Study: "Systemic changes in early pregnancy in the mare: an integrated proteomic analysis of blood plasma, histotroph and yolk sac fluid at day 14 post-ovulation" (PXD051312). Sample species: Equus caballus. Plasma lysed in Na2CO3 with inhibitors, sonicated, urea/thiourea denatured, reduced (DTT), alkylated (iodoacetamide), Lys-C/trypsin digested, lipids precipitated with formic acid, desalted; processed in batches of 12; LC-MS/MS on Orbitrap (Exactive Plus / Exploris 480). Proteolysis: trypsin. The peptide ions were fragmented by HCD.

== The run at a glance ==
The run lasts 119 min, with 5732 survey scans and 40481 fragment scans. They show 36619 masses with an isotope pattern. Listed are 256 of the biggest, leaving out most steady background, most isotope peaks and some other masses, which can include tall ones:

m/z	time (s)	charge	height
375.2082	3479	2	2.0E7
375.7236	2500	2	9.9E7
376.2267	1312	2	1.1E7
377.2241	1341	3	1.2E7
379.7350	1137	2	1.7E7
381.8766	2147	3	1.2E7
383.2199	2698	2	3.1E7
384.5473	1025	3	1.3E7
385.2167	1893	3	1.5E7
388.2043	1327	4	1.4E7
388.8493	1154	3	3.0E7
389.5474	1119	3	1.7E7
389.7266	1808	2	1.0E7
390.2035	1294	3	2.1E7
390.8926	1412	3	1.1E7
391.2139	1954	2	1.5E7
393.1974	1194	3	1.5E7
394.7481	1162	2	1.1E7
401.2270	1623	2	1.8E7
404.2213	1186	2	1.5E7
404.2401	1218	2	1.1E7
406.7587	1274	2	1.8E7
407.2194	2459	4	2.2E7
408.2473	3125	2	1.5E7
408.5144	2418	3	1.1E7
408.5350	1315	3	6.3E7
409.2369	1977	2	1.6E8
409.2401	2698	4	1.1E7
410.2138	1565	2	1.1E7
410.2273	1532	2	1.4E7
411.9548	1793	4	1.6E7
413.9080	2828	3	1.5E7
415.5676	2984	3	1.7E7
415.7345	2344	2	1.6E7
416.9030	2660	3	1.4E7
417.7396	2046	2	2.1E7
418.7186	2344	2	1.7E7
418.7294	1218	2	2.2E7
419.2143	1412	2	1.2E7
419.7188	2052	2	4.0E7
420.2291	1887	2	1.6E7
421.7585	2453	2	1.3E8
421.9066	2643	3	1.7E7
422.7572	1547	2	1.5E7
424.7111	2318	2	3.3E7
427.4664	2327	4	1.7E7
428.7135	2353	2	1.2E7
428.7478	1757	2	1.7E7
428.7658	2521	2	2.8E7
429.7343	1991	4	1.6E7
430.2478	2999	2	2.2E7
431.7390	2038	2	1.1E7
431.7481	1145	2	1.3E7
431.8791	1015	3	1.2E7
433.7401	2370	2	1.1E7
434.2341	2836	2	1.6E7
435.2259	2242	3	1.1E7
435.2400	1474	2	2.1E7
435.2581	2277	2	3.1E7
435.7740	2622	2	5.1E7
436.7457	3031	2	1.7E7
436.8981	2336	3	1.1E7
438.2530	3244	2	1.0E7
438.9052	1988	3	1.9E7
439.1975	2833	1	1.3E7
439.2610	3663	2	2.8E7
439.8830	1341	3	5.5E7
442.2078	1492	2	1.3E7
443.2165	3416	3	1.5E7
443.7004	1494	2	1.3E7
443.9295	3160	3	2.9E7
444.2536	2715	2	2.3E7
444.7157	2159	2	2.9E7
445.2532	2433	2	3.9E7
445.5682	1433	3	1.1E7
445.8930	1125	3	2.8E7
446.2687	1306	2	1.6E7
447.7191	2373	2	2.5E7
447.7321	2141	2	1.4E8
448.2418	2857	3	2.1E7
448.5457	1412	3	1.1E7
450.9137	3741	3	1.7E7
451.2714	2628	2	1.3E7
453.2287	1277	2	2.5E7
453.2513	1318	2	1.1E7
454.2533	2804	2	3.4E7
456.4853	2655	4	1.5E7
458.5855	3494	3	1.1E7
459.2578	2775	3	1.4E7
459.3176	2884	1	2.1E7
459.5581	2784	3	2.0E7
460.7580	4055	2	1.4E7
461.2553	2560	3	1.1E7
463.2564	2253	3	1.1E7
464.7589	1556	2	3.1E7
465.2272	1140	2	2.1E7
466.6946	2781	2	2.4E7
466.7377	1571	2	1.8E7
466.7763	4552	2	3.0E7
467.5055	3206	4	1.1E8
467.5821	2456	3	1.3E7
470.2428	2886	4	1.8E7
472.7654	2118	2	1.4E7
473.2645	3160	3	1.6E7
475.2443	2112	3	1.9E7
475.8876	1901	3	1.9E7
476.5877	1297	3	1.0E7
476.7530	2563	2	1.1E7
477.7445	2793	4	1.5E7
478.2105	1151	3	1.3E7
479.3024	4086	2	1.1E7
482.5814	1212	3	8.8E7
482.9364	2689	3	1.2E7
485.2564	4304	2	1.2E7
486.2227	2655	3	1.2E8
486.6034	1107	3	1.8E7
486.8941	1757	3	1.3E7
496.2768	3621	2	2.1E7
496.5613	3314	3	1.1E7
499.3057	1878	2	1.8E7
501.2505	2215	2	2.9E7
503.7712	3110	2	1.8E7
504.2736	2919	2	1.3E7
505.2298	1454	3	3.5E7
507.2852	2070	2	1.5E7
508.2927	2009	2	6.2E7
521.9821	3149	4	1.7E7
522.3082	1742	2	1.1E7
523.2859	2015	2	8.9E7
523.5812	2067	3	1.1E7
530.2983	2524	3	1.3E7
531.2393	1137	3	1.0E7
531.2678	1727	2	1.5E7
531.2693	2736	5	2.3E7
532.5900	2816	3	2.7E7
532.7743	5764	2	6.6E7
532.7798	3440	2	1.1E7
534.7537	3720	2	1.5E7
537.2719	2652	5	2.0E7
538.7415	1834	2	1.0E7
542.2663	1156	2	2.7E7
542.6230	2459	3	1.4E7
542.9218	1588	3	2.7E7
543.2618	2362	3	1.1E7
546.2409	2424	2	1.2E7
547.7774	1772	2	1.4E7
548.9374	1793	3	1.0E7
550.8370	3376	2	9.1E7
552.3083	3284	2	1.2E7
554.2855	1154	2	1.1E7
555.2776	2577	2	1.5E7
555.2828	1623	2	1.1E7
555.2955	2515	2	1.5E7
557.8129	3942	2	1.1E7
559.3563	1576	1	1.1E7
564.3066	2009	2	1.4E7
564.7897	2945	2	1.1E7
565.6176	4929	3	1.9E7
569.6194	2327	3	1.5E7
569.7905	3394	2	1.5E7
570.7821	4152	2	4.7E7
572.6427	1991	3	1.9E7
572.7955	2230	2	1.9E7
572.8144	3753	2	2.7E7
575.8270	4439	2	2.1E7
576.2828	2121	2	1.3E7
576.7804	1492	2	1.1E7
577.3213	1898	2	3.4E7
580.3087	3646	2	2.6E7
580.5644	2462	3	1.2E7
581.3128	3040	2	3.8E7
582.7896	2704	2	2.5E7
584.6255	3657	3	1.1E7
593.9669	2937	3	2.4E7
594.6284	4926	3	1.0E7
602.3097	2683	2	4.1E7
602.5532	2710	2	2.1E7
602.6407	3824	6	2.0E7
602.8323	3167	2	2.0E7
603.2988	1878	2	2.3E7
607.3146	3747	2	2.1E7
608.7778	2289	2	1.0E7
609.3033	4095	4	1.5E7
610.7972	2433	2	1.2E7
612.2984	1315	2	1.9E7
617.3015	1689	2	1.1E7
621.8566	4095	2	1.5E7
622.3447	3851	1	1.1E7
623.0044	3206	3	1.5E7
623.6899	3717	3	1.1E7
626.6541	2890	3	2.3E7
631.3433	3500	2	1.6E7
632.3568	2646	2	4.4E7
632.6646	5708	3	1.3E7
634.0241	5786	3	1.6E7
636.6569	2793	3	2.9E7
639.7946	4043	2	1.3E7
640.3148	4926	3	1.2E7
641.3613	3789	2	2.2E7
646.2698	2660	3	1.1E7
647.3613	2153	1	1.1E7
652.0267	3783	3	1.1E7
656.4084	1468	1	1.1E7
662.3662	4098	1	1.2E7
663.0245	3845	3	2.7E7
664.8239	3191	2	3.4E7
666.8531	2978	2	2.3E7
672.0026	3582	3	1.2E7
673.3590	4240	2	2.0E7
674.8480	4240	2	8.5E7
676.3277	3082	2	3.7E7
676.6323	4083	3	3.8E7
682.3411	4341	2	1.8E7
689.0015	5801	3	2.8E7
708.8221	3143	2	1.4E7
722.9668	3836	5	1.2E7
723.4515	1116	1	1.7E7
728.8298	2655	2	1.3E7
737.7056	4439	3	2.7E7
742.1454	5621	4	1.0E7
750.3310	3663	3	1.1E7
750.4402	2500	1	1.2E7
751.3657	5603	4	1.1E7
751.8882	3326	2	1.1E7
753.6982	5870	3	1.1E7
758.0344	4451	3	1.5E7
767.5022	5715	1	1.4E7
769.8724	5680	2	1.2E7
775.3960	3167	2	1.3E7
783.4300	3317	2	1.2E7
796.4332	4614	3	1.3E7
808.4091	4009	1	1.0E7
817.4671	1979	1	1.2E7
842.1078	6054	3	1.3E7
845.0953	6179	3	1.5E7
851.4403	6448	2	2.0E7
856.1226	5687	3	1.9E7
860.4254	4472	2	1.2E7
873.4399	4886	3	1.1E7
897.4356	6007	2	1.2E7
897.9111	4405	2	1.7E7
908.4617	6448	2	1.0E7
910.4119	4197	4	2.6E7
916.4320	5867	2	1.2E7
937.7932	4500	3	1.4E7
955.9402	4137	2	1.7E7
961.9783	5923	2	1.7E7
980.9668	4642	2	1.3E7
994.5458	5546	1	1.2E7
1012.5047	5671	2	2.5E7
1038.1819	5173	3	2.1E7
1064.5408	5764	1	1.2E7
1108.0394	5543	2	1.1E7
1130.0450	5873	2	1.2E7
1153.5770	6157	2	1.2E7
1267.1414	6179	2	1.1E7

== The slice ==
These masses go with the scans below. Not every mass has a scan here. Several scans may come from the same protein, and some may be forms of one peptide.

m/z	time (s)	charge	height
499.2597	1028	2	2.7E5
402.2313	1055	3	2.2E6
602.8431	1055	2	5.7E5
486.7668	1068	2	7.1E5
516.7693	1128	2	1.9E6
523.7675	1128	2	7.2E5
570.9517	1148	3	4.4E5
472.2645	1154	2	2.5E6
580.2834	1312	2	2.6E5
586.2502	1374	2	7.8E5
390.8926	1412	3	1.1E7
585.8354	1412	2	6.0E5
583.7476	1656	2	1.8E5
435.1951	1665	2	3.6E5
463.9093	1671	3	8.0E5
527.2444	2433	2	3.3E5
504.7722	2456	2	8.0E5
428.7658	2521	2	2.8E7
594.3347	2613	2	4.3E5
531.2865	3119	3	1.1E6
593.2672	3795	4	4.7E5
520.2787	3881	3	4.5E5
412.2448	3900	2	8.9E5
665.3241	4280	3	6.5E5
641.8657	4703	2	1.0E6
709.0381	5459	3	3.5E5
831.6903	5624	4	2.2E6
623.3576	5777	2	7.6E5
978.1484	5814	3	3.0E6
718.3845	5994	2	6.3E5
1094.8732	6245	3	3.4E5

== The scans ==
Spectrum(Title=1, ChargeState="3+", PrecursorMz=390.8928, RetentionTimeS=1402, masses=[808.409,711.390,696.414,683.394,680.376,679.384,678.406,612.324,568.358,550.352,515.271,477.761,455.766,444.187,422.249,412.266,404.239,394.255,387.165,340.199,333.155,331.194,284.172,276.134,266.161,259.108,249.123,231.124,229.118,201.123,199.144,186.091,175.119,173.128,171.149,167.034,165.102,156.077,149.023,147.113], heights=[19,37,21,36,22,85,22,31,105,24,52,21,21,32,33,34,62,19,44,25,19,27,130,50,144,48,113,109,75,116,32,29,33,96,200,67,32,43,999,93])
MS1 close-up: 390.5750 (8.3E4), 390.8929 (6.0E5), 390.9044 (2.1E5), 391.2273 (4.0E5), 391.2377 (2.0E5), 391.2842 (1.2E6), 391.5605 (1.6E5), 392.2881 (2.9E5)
Matched peaks: 147.11 is y1, 284.17 is y2, 412.27 is y3, 568.36 is y5, 696.41 is y6, 422.25 is y7++, 199.14 is b2, 266.16 is y2-H2O, 394.26 is y3-H2O, 679.38 is y6-NH3, 340.20 is y6-NH3++, 477.76 is y8-H2O++, 171.15 is a2, 333.16 is internal-FQG
Candidates, best first:
* VVEFQGVKHK (99%)
Protein: Legumain (LGMN, F6QSX9)

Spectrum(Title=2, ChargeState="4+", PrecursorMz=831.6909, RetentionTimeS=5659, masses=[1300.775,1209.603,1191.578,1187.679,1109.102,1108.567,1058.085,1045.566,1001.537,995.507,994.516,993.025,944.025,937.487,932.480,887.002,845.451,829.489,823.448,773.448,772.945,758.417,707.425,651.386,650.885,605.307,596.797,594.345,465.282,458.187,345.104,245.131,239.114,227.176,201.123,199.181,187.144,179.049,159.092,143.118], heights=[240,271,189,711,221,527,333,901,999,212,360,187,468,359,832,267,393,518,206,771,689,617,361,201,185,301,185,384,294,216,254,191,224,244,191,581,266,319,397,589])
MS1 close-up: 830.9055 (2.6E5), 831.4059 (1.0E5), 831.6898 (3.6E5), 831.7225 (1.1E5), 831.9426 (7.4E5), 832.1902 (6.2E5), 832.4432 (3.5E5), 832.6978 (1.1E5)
Matched peaks: none
Candidates, best first: no confident match

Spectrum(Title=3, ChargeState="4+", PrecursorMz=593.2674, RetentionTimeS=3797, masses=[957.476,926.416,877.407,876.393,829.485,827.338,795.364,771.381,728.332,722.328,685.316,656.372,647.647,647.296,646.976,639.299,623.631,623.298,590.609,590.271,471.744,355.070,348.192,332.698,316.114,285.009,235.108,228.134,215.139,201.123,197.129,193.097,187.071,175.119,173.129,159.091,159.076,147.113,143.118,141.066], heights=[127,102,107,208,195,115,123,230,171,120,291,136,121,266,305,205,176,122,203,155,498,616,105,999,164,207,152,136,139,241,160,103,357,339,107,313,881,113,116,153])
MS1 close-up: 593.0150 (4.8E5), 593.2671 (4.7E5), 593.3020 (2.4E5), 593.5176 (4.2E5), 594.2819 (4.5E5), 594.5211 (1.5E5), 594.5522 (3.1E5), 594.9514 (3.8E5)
Matched peaks: 175.12 is y1, 332.70 is y5++, 471.74 is y7++, 639.30 is y10++, 590.27 is y14+++, 623.30 is y15+++, 646.98 is y16+++, 685.32 is y17+++, 728.33 is y18+++, 187.07 is b2, 316.11 is b3, 876.39 is y14-NH3++, 159.08 is a2, 590.61 is y14+++ iso1, 623.63 is y15+++ iso1
Candidates, best first:
* DAEDAVYGRDGYDYDGYRLR picked at isotope +1 (90%)
Protein: Serine/arginine-rich splicing factor 1 (SRSF1, F6YHN4)

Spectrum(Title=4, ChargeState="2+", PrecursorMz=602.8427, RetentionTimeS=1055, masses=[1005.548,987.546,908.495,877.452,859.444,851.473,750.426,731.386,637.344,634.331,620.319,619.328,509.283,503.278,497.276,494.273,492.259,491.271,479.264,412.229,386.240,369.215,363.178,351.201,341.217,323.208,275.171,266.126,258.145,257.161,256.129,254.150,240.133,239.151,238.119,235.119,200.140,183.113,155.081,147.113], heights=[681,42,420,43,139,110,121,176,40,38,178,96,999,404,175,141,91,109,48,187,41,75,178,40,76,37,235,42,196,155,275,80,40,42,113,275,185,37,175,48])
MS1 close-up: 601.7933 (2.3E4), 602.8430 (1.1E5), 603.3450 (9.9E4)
Matched peaks: 147.11 is y1, 275.17 is y2, 412.23 is y3, 509.28 is y4, 637.34 is y5, 750.43 is y6, 851.47 is y7, 908.50 is y8, 1005.55 is y9, 503.28 is y9++, 200.14 is b2, 257.16 is y2-H2O, 258.15 is y2-NH3, 491.27 is y4-H2O, 492.26 is y4-NH3, 620.32 is y5-NH3, 987.55 is y9-H2O, 494.27 is y9-H2O++, 183.11 is b2-NH3, 155.08 is internal-PG, 235.12 is internal-PH, 238.12 is internal-PGT-H2O, 256.13 is internal-PGT, 266.13 is internal-HQ, 363.18 is internal-QPH, 369.22 is internal-PGTI, 497.28 is internal-PGTIQ
Candidates, best first:
* AKPGTIQPHQK (99%)
Protein: Elongation factor Tu (TUFM, F7E244)

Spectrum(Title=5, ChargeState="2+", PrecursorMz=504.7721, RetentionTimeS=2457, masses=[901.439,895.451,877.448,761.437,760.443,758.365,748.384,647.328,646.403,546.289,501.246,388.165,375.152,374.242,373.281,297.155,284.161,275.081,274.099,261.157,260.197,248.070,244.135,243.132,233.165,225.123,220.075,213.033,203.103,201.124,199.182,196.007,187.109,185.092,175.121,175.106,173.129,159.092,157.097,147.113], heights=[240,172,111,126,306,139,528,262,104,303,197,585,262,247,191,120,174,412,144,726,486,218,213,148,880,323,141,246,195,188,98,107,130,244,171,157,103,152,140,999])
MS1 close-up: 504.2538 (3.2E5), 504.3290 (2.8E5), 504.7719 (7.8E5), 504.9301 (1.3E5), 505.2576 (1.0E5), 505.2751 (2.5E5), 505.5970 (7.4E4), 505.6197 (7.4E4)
Matched peaks: 147.11 is y1, 374.24 is y3, 546.29 is y5, 647.33 is y6, 895.45 is y8, 261.16 is b2, 748.38 is b7, 877.45 is y8-H2O, 233.17 is a2, 375.15 is internal-TTGD
Candidates, best first:
* IFTTGDINK (99%)
Protein: Mitochondrial adenyl nucleotide antiporter SLC25A24 (SLC25A24, A0A3Q2I4Z4)

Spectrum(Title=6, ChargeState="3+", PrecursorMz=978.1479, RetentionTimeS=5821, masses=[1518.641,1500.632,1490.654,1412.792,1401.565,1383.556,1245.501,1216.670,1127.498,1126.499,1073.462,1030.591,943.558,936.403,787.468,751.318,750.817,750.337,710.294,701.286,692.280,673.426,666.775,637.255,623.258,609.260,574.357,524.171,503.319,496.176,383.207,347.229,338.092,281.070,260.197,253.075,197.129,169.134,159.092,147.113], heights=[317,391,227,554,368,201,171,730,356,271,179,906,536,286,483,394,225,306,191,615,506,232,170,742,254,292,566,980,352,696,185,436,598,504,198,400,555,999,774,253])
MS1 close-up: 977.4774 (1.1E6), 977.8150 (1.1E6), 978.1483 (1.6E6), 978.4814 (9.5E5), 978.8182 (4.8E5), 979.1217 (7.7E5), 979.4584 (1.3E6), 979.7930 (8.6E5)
Matched peaks: none
Candidates, best first: not identified

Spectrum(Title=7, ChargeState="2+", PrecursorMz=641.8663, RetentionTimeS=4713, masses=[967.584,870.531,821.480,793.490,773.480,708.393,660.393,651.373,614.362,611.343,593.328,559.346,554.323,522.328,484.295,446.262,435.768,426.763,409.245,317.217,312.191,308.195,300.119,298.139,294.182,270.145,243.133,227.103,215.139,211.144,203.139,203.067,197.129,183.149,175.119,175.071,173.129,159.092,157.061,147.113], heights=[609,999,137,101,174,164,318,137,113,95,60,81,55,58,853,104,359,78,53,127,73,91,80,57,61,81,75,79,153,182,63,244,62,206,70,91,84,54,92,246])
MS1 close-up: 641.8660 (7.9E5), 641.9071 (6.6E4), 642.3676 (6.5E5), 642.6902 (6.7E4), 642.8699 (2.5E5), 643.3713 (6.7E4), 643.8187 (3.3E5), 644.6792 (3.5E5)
Matched peaks: 147.11 is y1, 317.22 is y3, 446.26 is y4, 559.35 is y5, 660.39 is y6, 773.48 is y7, 870.53 is y8, 435.77 is y8++, 967.58 is y9, 484.30 is y9++, 203.07 is b2, 426.76 is y8-H2O++, 298.14 is b3-H2O, 175.07 is a2, 183.15 is internal-LP-CO, 197.13 is internal-LT-H2O, 211.14 is internal-LP, 215.14 is internal-LT, 243.13 is internal-LE, 294.18 is internal-PLT-H2O, 308.20 is internal-LPP, 312.19 is internal-PLT, 409.25 is internal-PPLT, 522.33 is internal-PPLTL, 611.34 is internal-PLTLEG, 651.37 is internal-PPLTLE
Candidates, best first:
* SDLPPLTLEGIK (99%)
Protein: Acyl carrier protein (NDUFAB1, A0A9L0T3S8)

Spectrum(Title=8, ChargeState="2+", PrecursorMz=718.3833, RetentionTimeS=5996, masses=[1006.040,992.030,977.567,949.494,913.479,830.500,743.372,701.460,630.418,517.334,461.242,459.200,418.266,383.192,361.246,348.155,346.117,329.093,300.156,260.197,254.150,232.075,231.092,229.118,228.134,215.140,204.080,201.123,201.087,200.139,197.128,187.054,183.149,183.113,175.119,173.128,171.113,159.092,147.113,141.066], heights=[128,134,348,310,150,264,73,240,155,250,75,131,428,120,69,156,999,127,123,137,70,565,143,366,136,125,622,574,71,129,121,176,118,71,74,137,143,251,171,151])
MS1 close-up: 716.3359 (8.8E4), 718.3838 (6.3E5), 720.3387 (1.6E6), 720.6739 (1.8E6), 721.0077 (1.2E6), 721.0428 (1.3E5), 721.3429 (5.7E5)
Matched peaks: 147.11 is y1, 260.20 is y2, 361.25 is y3, 418.27 is y4, 517.33 is y5, 630.42 is y6, 701.46 is y7, 830.50 is y8, 977.57 is y9, 232.08 is b2, 346.12 is b3, 459.20 is b4, 329.09 is b3-NH3, 204.08 is a2, 197.13 is internal-TL-H2O, 200.14 is internal-NL-CO, 201.09 is internal-EA, 215.14 is internal-TL, 228.13 is internal-NL, 348.16 is internal-FEA, 461.24 is internal-LFEA
Candidates, best first:
* C(+57.02)ANLFEALVGTLK (99%)
Protein: Costars family protein ABRACL (A0A3Q2KWQ4)

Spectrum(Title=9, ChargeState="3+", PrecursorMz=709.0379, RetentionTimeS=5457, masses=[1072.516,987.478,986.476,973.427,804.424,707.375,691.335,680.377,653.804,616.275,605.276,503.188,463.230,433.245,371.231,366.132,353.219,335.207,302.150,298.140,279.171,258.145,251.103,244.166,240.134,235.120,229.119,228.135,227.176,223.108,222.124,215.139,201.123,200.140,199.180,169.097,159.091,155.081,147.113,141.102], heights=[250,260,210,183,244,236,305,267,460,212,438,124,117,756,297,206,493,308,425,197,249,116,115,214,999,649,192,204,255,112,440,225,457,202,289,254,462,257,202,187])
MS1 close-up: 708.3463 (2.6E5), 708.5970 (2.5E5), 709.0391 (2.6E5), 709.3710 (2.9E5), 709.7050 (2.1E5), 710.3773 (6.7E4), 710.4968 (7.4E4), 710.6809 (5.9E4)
Matched peaks: none
Candidates, best first: no confident match

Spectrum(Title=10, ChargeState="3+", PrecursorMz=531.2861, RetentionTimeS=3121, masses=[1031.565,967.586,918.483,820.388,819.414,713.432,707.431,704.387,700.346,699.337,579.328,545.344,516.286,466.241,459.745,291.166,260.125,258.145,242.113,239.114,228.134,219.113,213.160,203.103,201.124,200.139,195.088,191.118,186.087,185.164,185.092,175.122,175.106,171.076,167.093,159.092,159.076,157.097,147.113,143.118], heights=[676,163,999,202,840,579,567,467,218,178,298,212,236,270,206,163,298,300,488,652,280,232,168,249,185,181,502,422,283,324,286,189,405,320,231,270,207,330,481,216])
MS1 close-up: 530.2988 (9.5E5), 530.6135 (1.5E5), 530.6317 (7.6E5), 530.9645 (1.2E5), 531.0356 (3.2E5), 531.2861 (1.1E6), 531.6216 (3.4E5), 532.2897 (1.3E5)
Matched peaks: 147.11 is y1, 704.39 is y5, 819.41 is y6, 918.48 is y7, 459.75 is y7++, 1031.57 is y8, 516.29 is y8++, 203.10 is b2, 258.15 is y2-NH3, 185.09 is b2-H2O, 175.11 is a2, 242.11 is internal-TSA-H2O, 260.13 is internal-TSA
Candidates, best first:
* TTTSAVIVDC(+57.02)LRQK (90%)
Protein: Carboxylic ester hydrolase (LOC100050685, A0A9L0SFT5)

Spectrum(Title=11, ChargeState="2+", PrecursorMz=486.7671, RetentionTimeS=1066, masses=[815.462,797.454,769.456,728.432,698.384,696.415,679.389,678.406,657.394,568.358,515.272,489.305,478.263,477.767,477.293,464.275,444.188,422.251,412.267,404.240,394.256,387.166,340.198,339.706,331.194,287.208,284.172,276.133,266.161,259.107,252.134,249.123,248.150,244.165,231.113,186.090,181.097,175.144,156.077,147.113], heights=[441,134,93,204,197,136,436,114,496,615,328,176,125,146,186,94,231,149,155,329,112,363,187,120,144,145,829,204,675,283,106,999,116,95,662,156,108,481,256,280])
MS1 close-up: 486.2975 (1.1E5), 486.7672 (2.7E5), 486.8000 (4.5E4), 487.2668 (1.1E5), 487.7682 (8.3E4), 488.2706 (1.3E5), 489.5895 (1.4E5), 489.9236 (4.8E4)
Against scan 1, the neutral mass is about 198.14 Da lighter. Recurring here: that scan's y1, y2, y3, y5 and y6.
Matched peaks: 147.11 is y1, 284.17 is y2, 412.27 is y3, 568.36 is y5, 696.42 is y6, 266.16 is y2-H2O, 394.26 is y3-H2O, 679.39 is y6-NH3, 340.20 is y6-NH3++, 259.11 is b2-H2O, 387.17 is b3-H2O, 444.19 is b4-H2O, 249.12 is a2, 477.77 is precursor-H2O++, 276.13 is internal-FQ, 422.25 is internal-GVKH
Candidates, best first:
* EFQGVKHK (99%)
Protein: Legumain (LGMN, F6QSX9)

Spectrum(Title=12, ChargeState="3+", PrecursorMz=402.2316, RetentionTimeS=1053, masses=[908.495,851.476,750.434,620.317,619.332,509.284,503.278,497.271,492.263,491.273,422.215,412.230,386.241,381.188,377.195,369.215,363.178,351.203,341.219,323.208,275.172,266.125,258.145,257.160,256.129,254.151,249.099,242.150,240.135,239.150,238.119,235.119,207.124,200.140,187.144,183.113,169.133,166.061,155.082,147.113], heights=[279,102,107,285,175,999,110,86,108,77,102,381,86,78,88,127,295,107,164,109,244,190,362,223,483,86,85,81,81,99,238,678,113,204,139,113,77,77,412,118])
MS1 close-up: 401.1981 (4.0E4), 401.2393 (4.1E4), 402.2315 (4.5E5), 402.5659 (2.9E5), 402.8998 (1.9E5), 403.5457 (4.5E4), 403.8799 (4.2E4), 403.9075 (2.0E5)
The same neutral mass as scan 4, at another charge and at about the same time. Shared peaks include that scan's y1, y2, y3, y4, y6, y7, y8 and y9++.
Matched peaks: 147.11 is y1, 275.17 is y2, 412.23 is y3, 509.28 is y4, 750.43 is y6, 851.48 is y7, 908.50 is y8, 503.28 is y9++, 200.14 is b2, 257.16 is y2-H2O, 258.15 is y2-NH3, 491.27 is y4-H2O, 620.32 is y5-NH3, 183.11 is b2-NH3, 155.08 is internal-PG, 207.12 is internal-PH-CO, 235.12 is internal-PH, 238.12 is internal-PGT-H2O, 242.15 is internal-IQ, 256.13 is internal-PGT, 266.13 is internal-HQ, 363.18 is internal-QPH, 369.22 is internal-PGTI, 497.27 is internal-PGTIQ
Candidates, best first:
* AKPGTIQPHQK (99%)
Protein: Elongation factor Tu (TUFM, F7E244)

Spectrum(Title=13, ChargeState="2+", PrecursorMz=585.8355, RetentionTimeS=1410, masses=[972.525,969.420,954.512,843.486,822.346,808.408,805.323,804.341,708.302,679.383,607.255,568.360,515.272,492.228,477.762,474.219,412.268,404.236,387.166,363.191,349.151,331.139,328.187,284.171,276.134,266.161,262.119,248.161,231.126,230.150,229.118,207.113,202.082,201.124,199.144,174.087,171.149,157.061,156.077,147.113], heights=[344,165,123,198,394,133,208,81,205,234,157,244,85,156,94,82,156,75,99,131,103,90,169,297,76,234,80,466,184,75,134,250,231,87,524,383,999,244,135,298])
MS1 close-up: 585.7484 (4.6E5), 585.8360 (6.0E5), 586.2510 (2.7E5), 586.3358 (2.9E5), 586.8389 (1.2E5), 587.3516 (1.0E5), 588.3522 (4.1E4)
Same neutral mass as scan 1, in a different charge state and at about the same time. Recurring here: that scan's b2, y1, y2, y3 and y5.
Matched peaks: 147.11 is y1, 284.17 is y2, 412.27 is y3, 568.36 is y5, 843.49 is y7, 972.53 is y8, 199.14 is b2, 328.19 is b3, 266.16 is y2-H2O, 679.38 is y6-NH3, 954.51 is y8-H2O, 477.76 is y8-H2O++, 171.15 is a2, 201.12 is internal-VE-CO, 229.12 is internal-VE, 276.13 is internal-FQ
Candidates, best first:
* VVEFQGVKHK (99%)
Protein: Legumain (LGMN, F6QSX9)

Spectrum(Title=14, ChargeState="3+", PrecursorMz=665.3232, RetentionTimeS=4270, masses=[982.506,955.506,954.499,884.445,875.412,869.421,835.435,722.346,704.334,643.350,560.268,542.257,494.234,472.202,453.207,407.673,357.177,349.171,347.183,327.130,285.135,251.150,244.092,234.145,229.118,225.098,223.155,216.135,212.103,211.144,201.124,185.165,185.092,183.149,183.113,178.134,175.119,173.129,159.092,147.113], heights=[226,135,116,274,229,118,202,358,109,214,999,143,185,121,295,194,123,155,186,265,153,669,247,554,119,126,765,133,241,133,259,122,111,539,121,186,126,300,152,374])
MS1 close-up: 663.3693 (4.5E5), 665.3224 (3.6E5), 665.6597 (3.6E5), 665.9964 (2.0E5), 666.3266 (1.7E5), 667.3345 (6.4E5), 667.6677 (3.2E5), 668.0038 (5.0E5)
Matched peaks: 147.11 is y1, 234.15 is y2, 349.17 is y3, 560.27 is y5, 875.41 is y8, 251.15 is b2, 494.23 is b4, 722.35 is b6, 835.44 is b7, 982.51 is b8, 216.14 is y2-H2O, 542.26 is y5-H2O, 347.18 is b3-H2O, 704.33 is b6-H2O, 223.16 is a2, 954.50 is a8, 173.13 is internal-SI-CO, 183.11 is internal-SI-H2O, 201.12 is internal-SI, 212.10 is internal-PN, 225.10 is internal-HS, 229.12 is internal-ID, 244.09 is internal-NE, 285.14 is internal-FH, 327.13 is internal-DPN, 357.18 is internal-LNE, 453.21 is internal-HSID, 472.20 is internal-NEID, 955.51 is a8 iso1
Candidates, best first:
* HLNEIDLFHSIDPNDSK (99%)
Protein: Prostaglandin E synthase 3 (PTGES3, A0A5F5PMH8)

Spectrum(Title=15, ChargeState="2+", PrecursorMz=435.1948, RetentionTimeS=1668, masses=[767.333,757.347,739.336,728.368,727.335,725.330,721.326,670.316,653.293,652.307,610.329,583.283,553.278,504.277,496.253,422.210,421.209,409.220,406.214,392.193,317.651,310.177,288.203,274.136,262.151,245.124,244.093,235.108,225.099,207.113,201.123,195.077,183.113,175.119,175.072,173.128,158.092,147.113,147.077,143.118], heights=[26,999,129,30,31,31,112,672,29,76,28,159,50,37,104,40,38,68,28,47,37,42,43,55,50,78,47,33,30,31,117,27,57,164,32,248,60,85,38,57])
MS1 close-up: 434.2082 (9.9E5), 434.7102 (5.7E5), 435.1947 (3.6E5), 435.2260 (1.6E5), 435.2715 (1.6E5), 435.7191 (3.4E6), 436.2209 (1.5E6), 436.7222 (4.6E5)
Matched peaks: 147.11 is y1, 406.21 is y3, 553.28 is y4, 725.33 is y6
Candidates, best first:
* GSGDFC(+57.02)VK (90%)
Protein: a variant or close relative of Adenosylhomocysteinase like 1 (AHCYL1, A0A3Q2LCZ6)

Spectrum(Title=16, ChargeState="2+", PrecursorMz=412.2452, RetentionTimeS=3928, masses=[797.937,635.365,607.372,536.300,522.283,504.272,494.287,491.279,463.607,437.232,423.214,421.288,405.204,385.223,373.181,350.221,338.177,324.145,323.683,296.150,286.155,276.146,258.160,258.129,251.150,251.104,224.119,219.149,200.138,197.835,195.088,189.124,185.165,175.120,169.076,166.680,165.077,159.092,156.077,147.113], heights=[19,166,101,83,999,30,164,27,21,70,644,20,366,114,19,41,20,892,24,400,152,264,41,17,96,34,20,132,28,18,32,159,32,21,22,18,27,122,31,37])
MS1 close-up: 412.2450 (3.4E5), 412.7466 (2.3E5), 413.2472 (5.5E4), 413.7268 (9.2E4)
Matched peaks: 189.12 is y2, 324.15 is b2, 423.21 is b3, 522.28 is b4, 635.37 is b5, 405.20 is b3-H2O, 504.27 is b4-H2O, 296.15 is a2, 494.29 is a4, 607.37 is a5, 258.16 is internal-WV-CO, 286.16 is internal-WV, 385.22 is internal-WVV, 159.09 is immonium W
Candidates, best first:
* HWVVIVA (85%)
Protein: Legumain (LGMN, F6QSX9)

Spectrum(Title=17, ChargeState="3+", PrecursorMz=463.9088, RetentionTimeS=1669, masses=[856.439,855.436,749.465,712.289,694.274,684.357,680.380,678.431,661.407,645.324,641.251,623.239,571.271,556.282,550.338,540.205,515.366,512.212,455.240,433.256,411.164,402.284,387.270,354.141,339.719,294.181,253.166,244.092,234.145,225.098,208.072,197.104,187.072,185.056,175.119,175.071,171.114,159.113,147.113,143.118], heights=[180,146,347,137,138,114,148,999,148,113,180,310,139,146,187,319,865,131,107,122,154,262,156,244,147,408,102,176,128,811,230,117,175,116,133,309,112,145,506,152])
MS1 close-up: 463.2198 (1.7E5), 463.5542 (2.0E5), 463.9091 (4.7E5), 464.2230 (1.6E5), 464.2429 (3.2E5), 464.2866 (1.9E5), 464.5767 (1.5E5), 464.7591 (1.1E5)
Matched peaks: 147.11 is y1, 402.28 is y3, 515.37 is y4, 678.43 is y5, 339.72 is y5++, 749.47 is y6, 225.10 is b2, 354.14 is b3, 411.16 is b4, 540.21 is b5, 641.25 is b6, 712.29 is b7, 661.41 is y5-NH3, 623.24 is b6-H2O, 694.27 is b7-H2O, 197.10 is a2, 512.21 is a5, 187.07 is internal-EG, 433.26 is internal-YIR
Candidates, best first:
* SHEGETAYIRVK (99%)
Protein: Serine/arginine-rich splicing factor 1 (SRSF1, F6YHN4)

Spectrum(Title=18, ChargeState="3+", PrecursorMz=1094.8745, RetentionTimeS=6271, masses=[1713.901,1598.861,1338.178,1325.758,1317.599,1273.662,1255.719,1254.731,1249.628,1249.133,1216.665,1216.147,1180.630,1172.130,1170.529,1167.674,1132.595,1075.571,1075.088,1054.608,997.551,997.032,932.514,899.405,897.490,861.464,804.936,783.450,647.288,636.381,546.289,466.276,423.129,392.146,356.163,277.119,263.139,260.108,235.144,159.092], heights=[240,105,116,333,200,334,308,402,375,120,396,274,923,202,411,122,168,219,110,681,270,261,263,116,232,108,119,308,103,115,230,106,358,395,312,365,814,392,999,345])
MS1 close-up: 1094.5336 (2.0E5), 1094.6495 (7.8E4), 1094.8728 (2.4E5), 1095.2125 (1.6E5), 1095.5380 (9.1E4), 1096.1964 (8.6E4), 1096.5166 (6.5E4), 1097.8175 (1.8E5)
Matched peaks: 466.28 is y3, 636.38 is y5, 783.45 is y6, 1054.61 is y9, 1167.67 is y10, 1254.73 is y11, 1325.76 is y12, 1598.86 is y14, 1713.90 is y15, 1249.13 is y23++, 263.14 is b2, 235.14 is a2, 1249.63 is y23++ iso1
Candidates, best first:
* YVVC(+57.02)FDPLDGSSNIDC(+57.02)LASIGTIFGIYRK picked at isotope +2 (85%)
Protein: Fructose-1,6-bisphosphatase 1 (FBP1, A0A3Q2H071)

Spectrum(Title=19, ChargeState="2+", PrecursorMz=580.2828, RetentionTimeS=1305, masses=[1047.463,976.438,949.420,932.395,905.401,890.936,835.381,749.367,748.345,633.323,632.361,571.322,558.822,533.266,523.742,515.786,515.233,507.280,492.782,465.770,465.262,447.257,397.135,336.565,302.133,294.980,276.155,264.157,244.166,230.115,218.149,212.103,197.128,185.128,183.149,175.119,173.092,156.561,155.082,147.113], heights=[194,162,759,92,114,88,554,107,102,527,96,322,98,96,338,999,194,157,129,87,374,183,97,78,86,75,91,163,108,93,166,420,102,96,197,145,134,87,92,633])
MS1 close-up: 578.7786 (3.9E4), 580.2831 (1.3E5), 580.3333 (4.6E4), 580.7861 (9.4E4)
Matched peaks: 147.11 is y1, 218.15 is y2, 447.26 is y4, 633.32 is y6, 748.35 is y7, 835.38 is y8, 949.42 is y9, 523.74 is y10++, 932.40 is y9-NH3, 515.23 is y10-NH3++, 183.15 is a2, 212.10 is internal-PN, 230.12 is internal-TQ
Candidates, best first:
* LPNSDGETQAK (99%)
Protein: Structural maintenance of chromosomes protein (SMC1A, A0A5F5PWV0)

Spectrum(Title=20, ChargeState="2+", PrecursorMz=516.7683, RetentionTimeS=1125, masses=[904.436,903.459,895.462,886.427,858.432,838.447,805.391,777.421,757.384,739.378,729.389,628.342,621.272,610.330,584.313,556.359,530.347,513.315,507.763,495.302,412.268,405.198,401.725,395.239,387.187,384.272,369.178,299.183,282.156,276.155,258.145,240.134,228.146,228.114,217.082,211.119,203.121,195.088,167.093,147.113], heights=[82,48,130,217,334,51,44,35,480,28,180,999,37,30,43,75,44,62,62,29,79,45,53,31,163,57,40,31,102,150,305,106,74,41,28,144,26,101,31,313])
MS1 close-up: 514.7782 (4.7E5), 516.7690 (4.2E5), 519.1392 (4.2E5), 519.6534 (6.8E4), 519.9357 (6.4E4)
Matched peaks: 147.11 is y1, 276.16 is y2, 405.20 is y3, 621.27 is y5, 805.39 is y7, 228.15 is b2, 299.18 is b3, 412.27 is b4, 513.32 is b5, 628.34 is b6, 757.38 is b7, 886.43 is b8, 258.15 is y2-H2O, 387.19 is y3-H2O, 211.12 is b2-NH3, 282.16 is b3-NH3, 395.24 is b4-NH3, 495.30 is b5-H2O, 610.33 is b6-H2O, 739.38 is b7-H2O, 384.27 is a4, 729.39 is a7, 858.43 is a8, 507.76 is precursor-H2O++, 217.08 is internal-TD
Candidates, best first:
* ARAITDEEK (99%)
Protein: 60S ribosomal protein L13 (RPL13, F6ZX61)

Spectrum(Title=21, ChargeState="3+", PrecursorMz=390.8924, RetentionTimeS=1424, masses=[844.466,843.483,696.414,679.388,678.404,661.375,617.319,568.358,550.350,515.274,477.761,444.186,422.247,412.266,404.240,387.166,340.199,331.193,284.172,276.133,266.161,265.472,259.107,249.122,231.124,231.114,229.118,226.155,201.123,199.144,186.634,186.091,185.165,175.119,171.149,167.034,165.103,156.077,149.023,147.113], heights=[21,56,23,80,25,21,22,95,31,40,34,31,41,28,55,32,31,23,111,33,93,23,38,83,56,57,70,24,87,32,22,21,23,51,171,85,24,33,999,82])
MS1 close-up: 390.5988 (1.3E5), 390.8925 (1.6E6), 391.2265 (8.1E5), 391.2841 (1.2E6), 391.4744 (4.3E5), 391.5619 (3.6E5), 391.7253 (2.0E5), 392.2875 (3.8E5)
The same neutral mass as scan 13, in a different charge state and at about the same time. The peaks in common include scan 13's b2, y1, y2, y3, y5 and y7.
Matched peaks: 147.11 is y1, 284.17 is y2, 412.27 is y3, 568.36 is y5, 696.41 is y6, 843.48 is y7, 422.25 is y7++, 199.14 is b2, 266.16 is y2-H2O, 679.39 is y6-NH3, 340.20 is y6-NH3++, 477.76 is y8-H2O++, 171.15 is a2
Candidates, best first:
* VVEFQGVKHK (99%)
Protein: Legumain (LGMN, F6QSX9)

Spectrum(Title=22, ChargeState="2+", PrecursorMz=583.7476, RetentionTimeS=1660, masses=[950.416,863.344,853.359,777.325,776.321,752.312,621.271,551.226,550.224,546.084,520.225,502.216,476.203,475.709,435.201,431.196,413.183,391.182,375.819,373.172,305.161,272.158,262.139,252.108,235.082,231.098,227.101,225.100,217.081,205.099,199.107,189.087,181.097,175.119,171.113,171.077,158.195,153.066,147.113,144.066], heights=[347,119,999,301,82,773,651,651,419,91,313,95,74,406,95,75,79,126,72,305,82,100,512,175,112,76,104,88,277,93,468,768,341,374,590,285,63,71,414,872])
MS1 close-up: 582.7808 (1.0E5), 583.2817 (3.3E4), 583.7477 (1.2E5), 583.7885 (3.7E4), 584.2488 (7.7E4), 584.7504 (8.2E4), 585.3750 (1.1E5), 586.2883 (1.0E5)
Matched peaks: 147.11 is y1, 262.14 is y2, 391.18 is y3, 520.23 is y4, 621.27 is y5, 752.31 is y6, 853.36 is y7, 950.42 is y8, 475.71 is y8++, 217.08 is b2, 373.17 is y3-H2O, 502.22 is y4-H2O, 189.09 is a2, 171.11 is internal-TP-CO, 181.10 is internal-TP-H2O, 199.11 is internal-TP, 231.10 is internal-TE, 431.20 is internal-TPTM
Candidates, best first:
* DTPTMTEEDK (99%)
Protein: Elongation factor Tu (TUFM, F7E244)

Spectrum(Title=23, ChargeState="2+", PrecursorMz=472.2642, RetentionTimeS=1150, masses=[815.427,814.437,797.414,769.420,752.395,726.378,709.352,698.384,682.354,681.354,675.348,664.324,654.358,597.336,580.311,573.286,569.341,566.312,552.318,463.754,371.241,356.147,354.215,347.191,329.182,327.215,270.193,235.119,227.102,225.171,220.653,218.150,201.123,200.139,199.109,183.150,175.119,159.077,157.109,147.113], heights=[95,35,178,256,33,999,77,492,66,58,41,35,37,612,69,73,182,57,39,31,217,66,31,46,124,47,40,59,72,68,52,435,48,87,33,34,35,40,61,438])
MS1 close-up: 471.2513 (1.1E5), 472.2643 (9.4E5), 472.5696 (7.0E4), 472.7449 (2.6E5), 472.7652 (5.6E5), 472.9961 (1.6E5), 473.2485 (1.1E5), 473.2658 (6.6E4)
Matched peaks: none
Candidates, best first: none found

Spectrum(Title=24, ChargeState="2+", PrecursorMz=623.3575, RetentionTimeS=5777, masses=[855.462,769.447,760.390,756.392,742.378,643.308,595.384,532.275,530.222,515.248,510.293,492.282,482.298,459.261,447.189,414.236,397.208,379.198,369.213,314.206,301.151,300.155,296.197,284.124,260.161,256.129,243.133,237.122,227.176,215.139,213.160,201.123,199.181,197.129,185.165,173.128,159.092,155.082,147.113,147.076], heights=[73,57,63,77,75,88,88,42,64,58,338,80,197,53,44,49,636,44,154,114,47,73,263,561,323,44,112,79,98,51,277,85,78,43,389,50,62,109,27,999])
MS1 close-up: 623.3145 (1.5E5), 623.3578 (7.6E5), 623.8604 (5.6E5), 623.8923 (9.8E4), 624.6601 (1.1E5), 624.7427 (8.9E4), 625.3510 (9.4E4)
Matched peaks: 147.08 is y1, 260.16 is y2, 769.45 is y7, 213.16 is b2, 314.21 is b3, 760.39 is b7, 243.13 is y2-NH3, 296.20 is b3-H2O, 459.26 is b4-H2O, 742.38 is b7-H2O, 855.46 is b8-H2O, 185.17 is a2, 155.08 is internal-PG, 173.13 is internal-VT-CO, 199.18 is internal-LL-CO, 201.12 is internal-VT, 227.18 is internal-LL, 284.12 is internal-PGE, 300.16 is internal-GEL, 397.21 is internal-PGEL, 447.19 is internal-YPGE, 510.29 is internal-PGELL
Candidates, best first:
* IVTYPGELLLQ (99%)
Protein: Costars family protein ABRACL (A0A3Q2KWQ4)

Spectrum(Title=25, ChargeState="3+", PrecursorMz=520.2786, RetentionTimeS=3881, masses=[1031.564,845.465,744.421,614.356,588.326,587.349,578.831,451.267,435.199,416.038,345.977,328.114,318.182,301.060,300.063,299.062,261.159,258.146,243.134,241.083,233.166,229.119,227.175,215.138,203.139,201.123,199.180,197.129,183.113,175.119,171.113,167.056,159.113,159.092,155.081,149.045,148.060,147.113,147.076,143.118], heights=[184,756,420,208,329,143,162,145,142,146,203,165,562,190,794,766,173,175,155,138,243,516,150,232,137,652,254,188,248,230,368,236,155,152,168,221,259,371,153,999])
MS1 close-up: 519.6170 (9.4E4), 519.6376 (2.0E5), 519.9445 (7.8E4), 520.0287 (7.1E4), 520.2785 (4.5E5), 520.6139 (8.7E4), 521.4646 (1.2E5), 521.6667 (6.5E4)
Matched peaks: 451.27 is y3, 588.33 is y4, 744.42 is y6, 845.47 is y7, 1031.56 is y9, 171.11 is b2, 143.12 is a2, 258.15 is internal-VTG
Candidates, best first:
* GIVEESVTGVHRLY (90%)
Protein: Adenosylhomocysteinase like 1 (AHCYL1, A0A3Q2LCZ6)

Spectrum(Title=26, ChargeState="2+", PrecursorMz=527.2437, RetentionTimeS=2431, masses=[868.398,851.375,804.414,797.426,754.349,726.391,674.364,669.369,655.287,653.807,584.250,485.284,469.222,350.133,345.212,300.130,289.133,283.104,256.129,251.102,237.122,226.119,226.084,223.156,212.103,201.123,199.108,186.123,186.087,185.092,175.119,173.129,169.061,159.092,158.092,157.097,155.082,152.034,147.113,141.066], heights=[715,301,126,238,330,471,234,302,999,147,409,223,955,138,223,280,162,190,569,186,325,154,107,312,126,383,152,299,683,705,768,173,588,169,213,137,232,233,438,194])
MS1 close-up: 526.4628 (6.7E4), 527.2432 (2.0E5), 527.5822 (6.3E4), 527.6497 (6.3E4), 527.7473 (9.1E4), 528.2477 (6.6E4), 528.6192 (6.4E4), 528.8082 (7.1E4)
Matched peaks: 175.12 is y1, 469.22 is y3, 584.25 is y4, 655.29 is y5, 754.35 is y6, 868.40 is y7, 186.09 is b2, 300.13 is b3, 289.13 is y2-NH3, 851.38 is y7-NH3, 169.06 is b2-NH3, 283.10 is b3-NH3, 158.09 is a2, 350.13 is internal-ADY
Candidates, best first:
* GQNVADYMR (99%)
Protein: Large ribosomal subunit protein uL18 (RPL5, A0A5K1VP18)

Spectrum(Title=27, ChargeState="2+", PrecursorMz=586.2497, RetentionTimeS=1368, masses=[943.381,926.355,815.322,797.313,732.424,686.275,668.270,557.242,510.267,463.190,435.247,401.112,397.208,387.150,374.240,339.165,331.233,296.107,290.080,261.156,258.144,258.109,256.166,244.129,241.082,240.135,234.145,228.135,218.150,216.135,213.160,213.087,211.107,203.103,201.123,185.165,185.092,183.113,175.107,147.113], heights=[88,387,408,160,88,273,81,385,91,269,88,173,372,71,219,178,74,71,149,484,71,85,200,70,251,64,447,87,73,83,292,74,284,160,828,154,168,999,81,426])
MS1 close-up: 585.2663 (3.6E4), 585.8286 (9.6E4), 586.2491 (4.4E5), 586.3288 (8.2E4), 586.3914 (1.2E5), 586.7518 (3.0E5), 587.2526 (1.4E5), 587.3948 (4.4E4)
Matched peaks: 147.11 is y1, 234.15 is y2, 397.21 is y3, 557.24 is y4, 686.28 is y5, 815.32 is y6, 943.38 is y7, 216.14 is y2-H2O, 668.27 is y5-H2O, 797.31 is y6-H2O, 926.36 is y7-NH3, 463.19 is y7-H2O++, 211.11 is b2-H2O, 339.17 is b3-H2O, 201.12 is a2, 228.14 is internal-VQ, 258.11 is internal-QE, 290.08 is internal-EC(+57.02), 387.15 is internal-QEE
Candidates, best first:
* EVQEEC(+57.02)YSK (99%)
Protein: Stanniocalcin-1 (STC1, A0A9L0SBT2)

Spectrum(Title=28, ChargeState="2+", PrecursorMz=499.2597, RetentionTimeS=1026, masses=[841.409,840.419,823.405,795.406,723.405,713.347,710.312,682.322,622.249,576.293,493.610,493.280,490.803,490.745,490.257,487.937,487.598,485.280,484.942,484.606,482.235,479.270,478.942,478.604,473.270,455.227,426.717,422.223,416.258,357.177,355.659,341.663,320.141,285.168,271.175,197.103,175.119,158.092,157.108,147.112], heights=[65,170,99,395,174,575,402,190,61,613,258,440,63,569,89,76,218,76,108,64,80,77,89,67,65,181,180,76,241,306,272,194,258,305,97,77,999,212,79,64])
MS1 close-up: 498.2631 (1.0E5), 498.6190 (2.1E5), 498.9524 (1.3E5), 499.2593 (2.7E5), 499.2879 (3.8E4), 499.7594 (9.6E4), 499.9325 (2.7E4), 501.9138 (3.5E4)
Matched peaks: 175.12 is y1, 416.26 is y4, 576.29 is y5, 713.35 is y6, 357.18 is y6++, 285.17 is b3, 422.22 is b4, 320.14 is b6++, 710.31 is b7, 355.66 is b7++, 823.41 is b8, 157.11 is y1-H2O, 158.09 is y1-NH3, 271.18 is y2-NH3, 426.72 is y7-NH3++, 455.23 is y8-NH3++, 622.25 is b6-NH3, 795.41 is a8, 490.26 is precursor-H2O++, 490.75 is precursor-NH3++
Candidates, best first:
* AGRHC(+57.02)GALR (99%)
Protein: Ribosomal protein L15 (RPL15, F6RMA4)

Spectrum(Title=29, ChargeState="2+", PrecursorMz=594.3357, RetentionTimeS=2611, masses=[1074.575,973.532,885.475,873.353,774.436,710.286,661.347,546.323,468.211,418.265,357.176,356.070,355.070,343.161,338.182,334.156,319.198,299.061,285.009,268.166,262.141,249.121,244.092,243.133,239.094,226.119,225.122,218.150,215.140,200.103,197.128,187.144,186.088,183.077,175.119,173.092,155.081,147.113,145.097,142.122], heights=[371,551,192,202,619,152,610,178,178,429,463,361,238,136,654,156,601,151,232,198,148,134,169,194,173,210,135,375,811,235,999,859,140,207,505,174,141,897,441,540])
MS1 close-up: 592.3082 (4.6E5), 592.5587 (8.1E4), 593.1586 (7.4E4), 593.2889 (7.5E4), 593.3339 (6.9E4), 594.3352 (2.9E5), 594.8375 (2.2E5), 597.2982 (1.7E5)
Matched peaks: 147.11 is y1, 218.15 is y2, 319.20 is y3, 418.27 is y4, 546.32 is y5, 661.35 is y6, 774.44 is y7, 973.53 is y9, 1074.58 is y10, 215.14 is b2, 885.48 is y8-NH3, 197.13 is b2-H2O, 268.17 is b3-H2O, 187.14 is a2, 145.10 is internal-TA-CO, 155.08 is internal-TA-H2O, 173.09 is internal-TA, 200.10 is internal-AQ, 244.09 is internal-DQ, 343.16 is internal-DQV, 357.18 is internal-QLD
Candidates, best first:
* ITAQLDQVTAK (99%)
Protein: Early endosome antigen 1 (EEA1, A0A3Q2IC79)

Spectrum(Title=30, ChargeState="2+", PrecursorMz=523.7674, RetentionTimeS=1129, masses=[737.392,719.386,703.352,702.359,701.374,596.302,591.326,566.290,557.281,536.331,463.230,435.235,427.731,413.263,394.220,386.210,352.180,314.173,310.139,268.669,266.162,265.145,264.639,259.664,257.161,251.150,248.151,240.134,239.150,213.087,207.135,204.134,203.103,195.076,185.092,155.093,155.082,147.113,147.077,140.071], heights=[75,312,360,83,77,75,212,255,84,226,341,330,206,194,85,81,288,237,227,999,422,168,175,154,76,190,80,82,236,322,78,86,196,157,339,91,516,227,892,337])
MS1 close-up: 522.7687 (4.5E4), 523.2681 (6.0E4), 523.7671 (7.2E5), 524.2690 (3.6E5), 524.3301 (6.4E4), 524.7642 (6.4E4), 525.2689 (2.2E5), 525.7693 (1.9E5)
Matched peaks: 147.08 is y1, 310.14 is y2, 566.29 is y4, 703.35 is y5, 352.18 is y5++, 737.39 is b6, 213.09 is b2-H2O, 463.23 is b4-H2O, 591.33 is b5-H2O, 719.39 is b6-H2O, 203.10 is a2, 394.22 is internal-HKQ, 557.28 is internal-HKQY
Candidates, best first:
* ETLHKQYQ (98%)
Protein: Legumain (LGMN, F6QSX9)

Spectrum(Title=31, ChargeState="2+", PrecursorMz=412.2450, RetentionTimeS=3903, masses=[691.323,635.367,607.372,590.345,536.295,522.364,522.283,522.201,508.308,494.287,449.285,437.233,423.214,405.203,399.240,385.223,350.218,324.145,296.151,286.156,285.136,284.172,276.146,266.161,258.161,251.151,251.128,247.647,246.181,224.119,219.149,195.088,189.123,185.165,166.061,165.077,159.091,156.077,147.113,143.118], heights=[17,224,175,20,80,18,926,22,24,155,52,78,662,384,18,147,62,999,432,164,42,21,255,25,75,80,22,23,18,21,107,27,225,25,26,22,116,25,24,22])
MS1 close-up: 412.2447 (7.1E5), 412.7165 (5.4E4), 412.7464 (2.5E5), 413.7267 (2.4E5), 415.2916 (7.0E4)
The same precursor as scan 16 and at about the same time. The peaks in common include scan 16's b2, b3, b4, b5 and y2.
Matched peaks: 189.12 is y2, 324.15 is b2, 423.21 is b3, 522.28 is b4, 635.37 is b5, 405.20 is b3-H2O, 296.15 is a2, 494.29 is a4, 607.37 is a5, 258.16 is internal-WV-CO, 286.16 is internal-WV, 385.22 is internal-WVV, 159.09 is immonium W
Candidates, best first:
* HWVVIVA (75%)
Protein: Legumain (LGMN, F6QSX9), if the peptide is right

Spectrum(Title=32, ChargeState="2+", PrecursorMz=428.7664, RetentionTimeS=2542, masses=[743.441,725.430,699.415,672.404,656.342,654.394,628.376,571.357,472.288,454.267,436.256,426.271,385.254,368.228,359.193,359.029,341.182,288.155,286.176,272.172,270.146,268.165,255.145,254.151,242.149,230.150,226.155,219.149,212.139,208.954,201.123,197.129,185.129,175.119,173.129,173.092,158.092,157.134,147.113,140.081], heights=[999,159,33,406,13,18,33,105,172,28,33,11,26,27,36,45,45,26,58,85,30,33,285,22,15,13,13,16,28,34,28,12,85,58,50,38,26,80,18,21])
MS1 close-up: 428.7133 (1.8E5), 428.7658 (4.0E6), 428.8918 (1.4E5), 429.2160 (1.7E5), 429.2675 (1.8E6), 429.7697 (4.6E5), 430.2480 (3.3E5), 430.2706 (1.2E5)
Matched peaks: 175.12 is y1, 272.17 is y2, 385.25 is y3, 472.29 is y4, 571.36 is y5, 743.44 is y7, 286.18 is b3, 158.09 is y1-NH3, 255.15 is y2-NH3, 368.23 is y3-NH3, 725.43 is y7-H2O, 197.13 is b2-H2O, 268.17 is b3-H2O, 454.27 is b5-H2O, 173.09 is internal-TA, 173.13 is internal-SL-CO, 201.12 is internal-SL, 359.19 is internal-TAVS
Candidates, best first:
* LTAVSLPR (55%)
* LTVASLPR (20%)
These differ by one swap of neighbours.

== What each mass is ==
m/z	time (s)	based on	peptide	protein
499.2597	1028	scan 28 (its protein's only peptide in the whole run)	AGRHC(+57.02)GALR	RPL15 (rests on one peptide)
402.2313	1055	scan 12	AKPGTIQPHQK	TUFM
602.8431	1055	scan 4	AKPGTIQPHQK	TUFM
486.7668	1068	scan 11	EFQGVKHK	LGMN
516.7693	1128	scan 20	ARAITDEEK	RPL13
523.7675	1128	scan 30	ETLHKQYQ	LGMN
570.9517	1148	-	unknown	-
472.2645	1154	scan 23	unknown	-
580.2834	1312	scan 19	LPNSDGETQAK	SMC1A
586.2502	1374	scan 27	EVQEEC(+57.02)YSK	STC1
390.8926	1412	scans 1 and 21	VVEFQGVKHK	LGMN
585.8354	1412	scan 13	VVEFQGVKHK	LGMN
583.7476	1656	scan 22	DTPTMTEEDK	TUFM
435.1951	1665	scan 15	GSGDFC(+57.02)VK	a variant or close relative of AHCYL1
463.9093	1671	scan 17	SHEGETAYIRVK	SRSF1
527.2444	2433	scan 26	GQNVADYMR	RPL5
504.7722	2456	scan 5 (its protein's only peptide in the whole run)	IFTTGDINK	SLC25A24 (rests on one peptide)
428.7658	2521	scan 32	LTAVSLPR (uncertain)	-
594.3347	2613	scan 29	ITAQLDQVTAK	EEA1
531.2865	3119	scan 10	TTTSAVIVDC(+57.02)LRQK	Carboxylic ester hydrolase (A0A9L0SFT5)
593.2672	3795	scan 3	DAEDAVYGRDGYDYDGYRLR picked at isotope +1	SRSF1
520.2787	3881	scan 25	GIVEESVTGVHRLY	AHCYL1
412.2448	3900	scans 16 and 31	HWVVIVA	LGMN
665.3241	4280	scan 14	HLNEIDLFHSIDPNDSK	PTGES3
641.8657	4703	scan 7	SDLPPLTLEGIK	NDUFAB1
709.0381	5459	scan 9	unknown	-
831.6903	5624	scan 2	unknown	-
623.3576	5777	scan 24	IVTYPGELLLQ	Costars family protein ABRACL (A0A3Q2KWQ4)
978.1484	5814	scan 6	unknown	-
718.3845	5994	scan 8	C(+57.02)ANLFEALVGTLK	Costars family protein ABRACL (A0A3Q2KWQ4)
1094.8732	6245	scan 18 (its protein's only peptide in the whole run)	YVVC(+57.02)FDPLDGSSNIDC(+57.02)LASIGTIFGIYRK picked at isotope +2	FBP1 (rests on one peptide)

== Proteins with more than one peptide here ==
- Scans 1, 11, 13, 16, 21 and 30: 4 peptides of Legumain (LGMN, F6QSX9). These scans cover residues 40-46, 260-267 and 291-300 of its 444 residues. Scan 31 may belong here too.
- Scans 3 and 17: 2 peptides of Serine/arginine-rich splicing factor 1 (SRSF1, F6YHN4). These scans cover residues 66-85 and 170-181 of its 236 residues.
- Scans 4, 12 and 22: 2 peptides of Elongation factor Tu (TUFM, F7E244). These scans cover residues 345-355 and 442-451 of its 456 residues.
- Scans 8 and 24: 2 peptides of Costars family protein ABRACL (A0A3Q2KWQ4). These scans cover residues 63-75 and 82-92 of its 105 residues.
- Scans 15 and 25: 2 peptides of Adenosylhomocysteinase like 1 (AHCYL1, A0A3Q2LCZ6) or of its close relatives.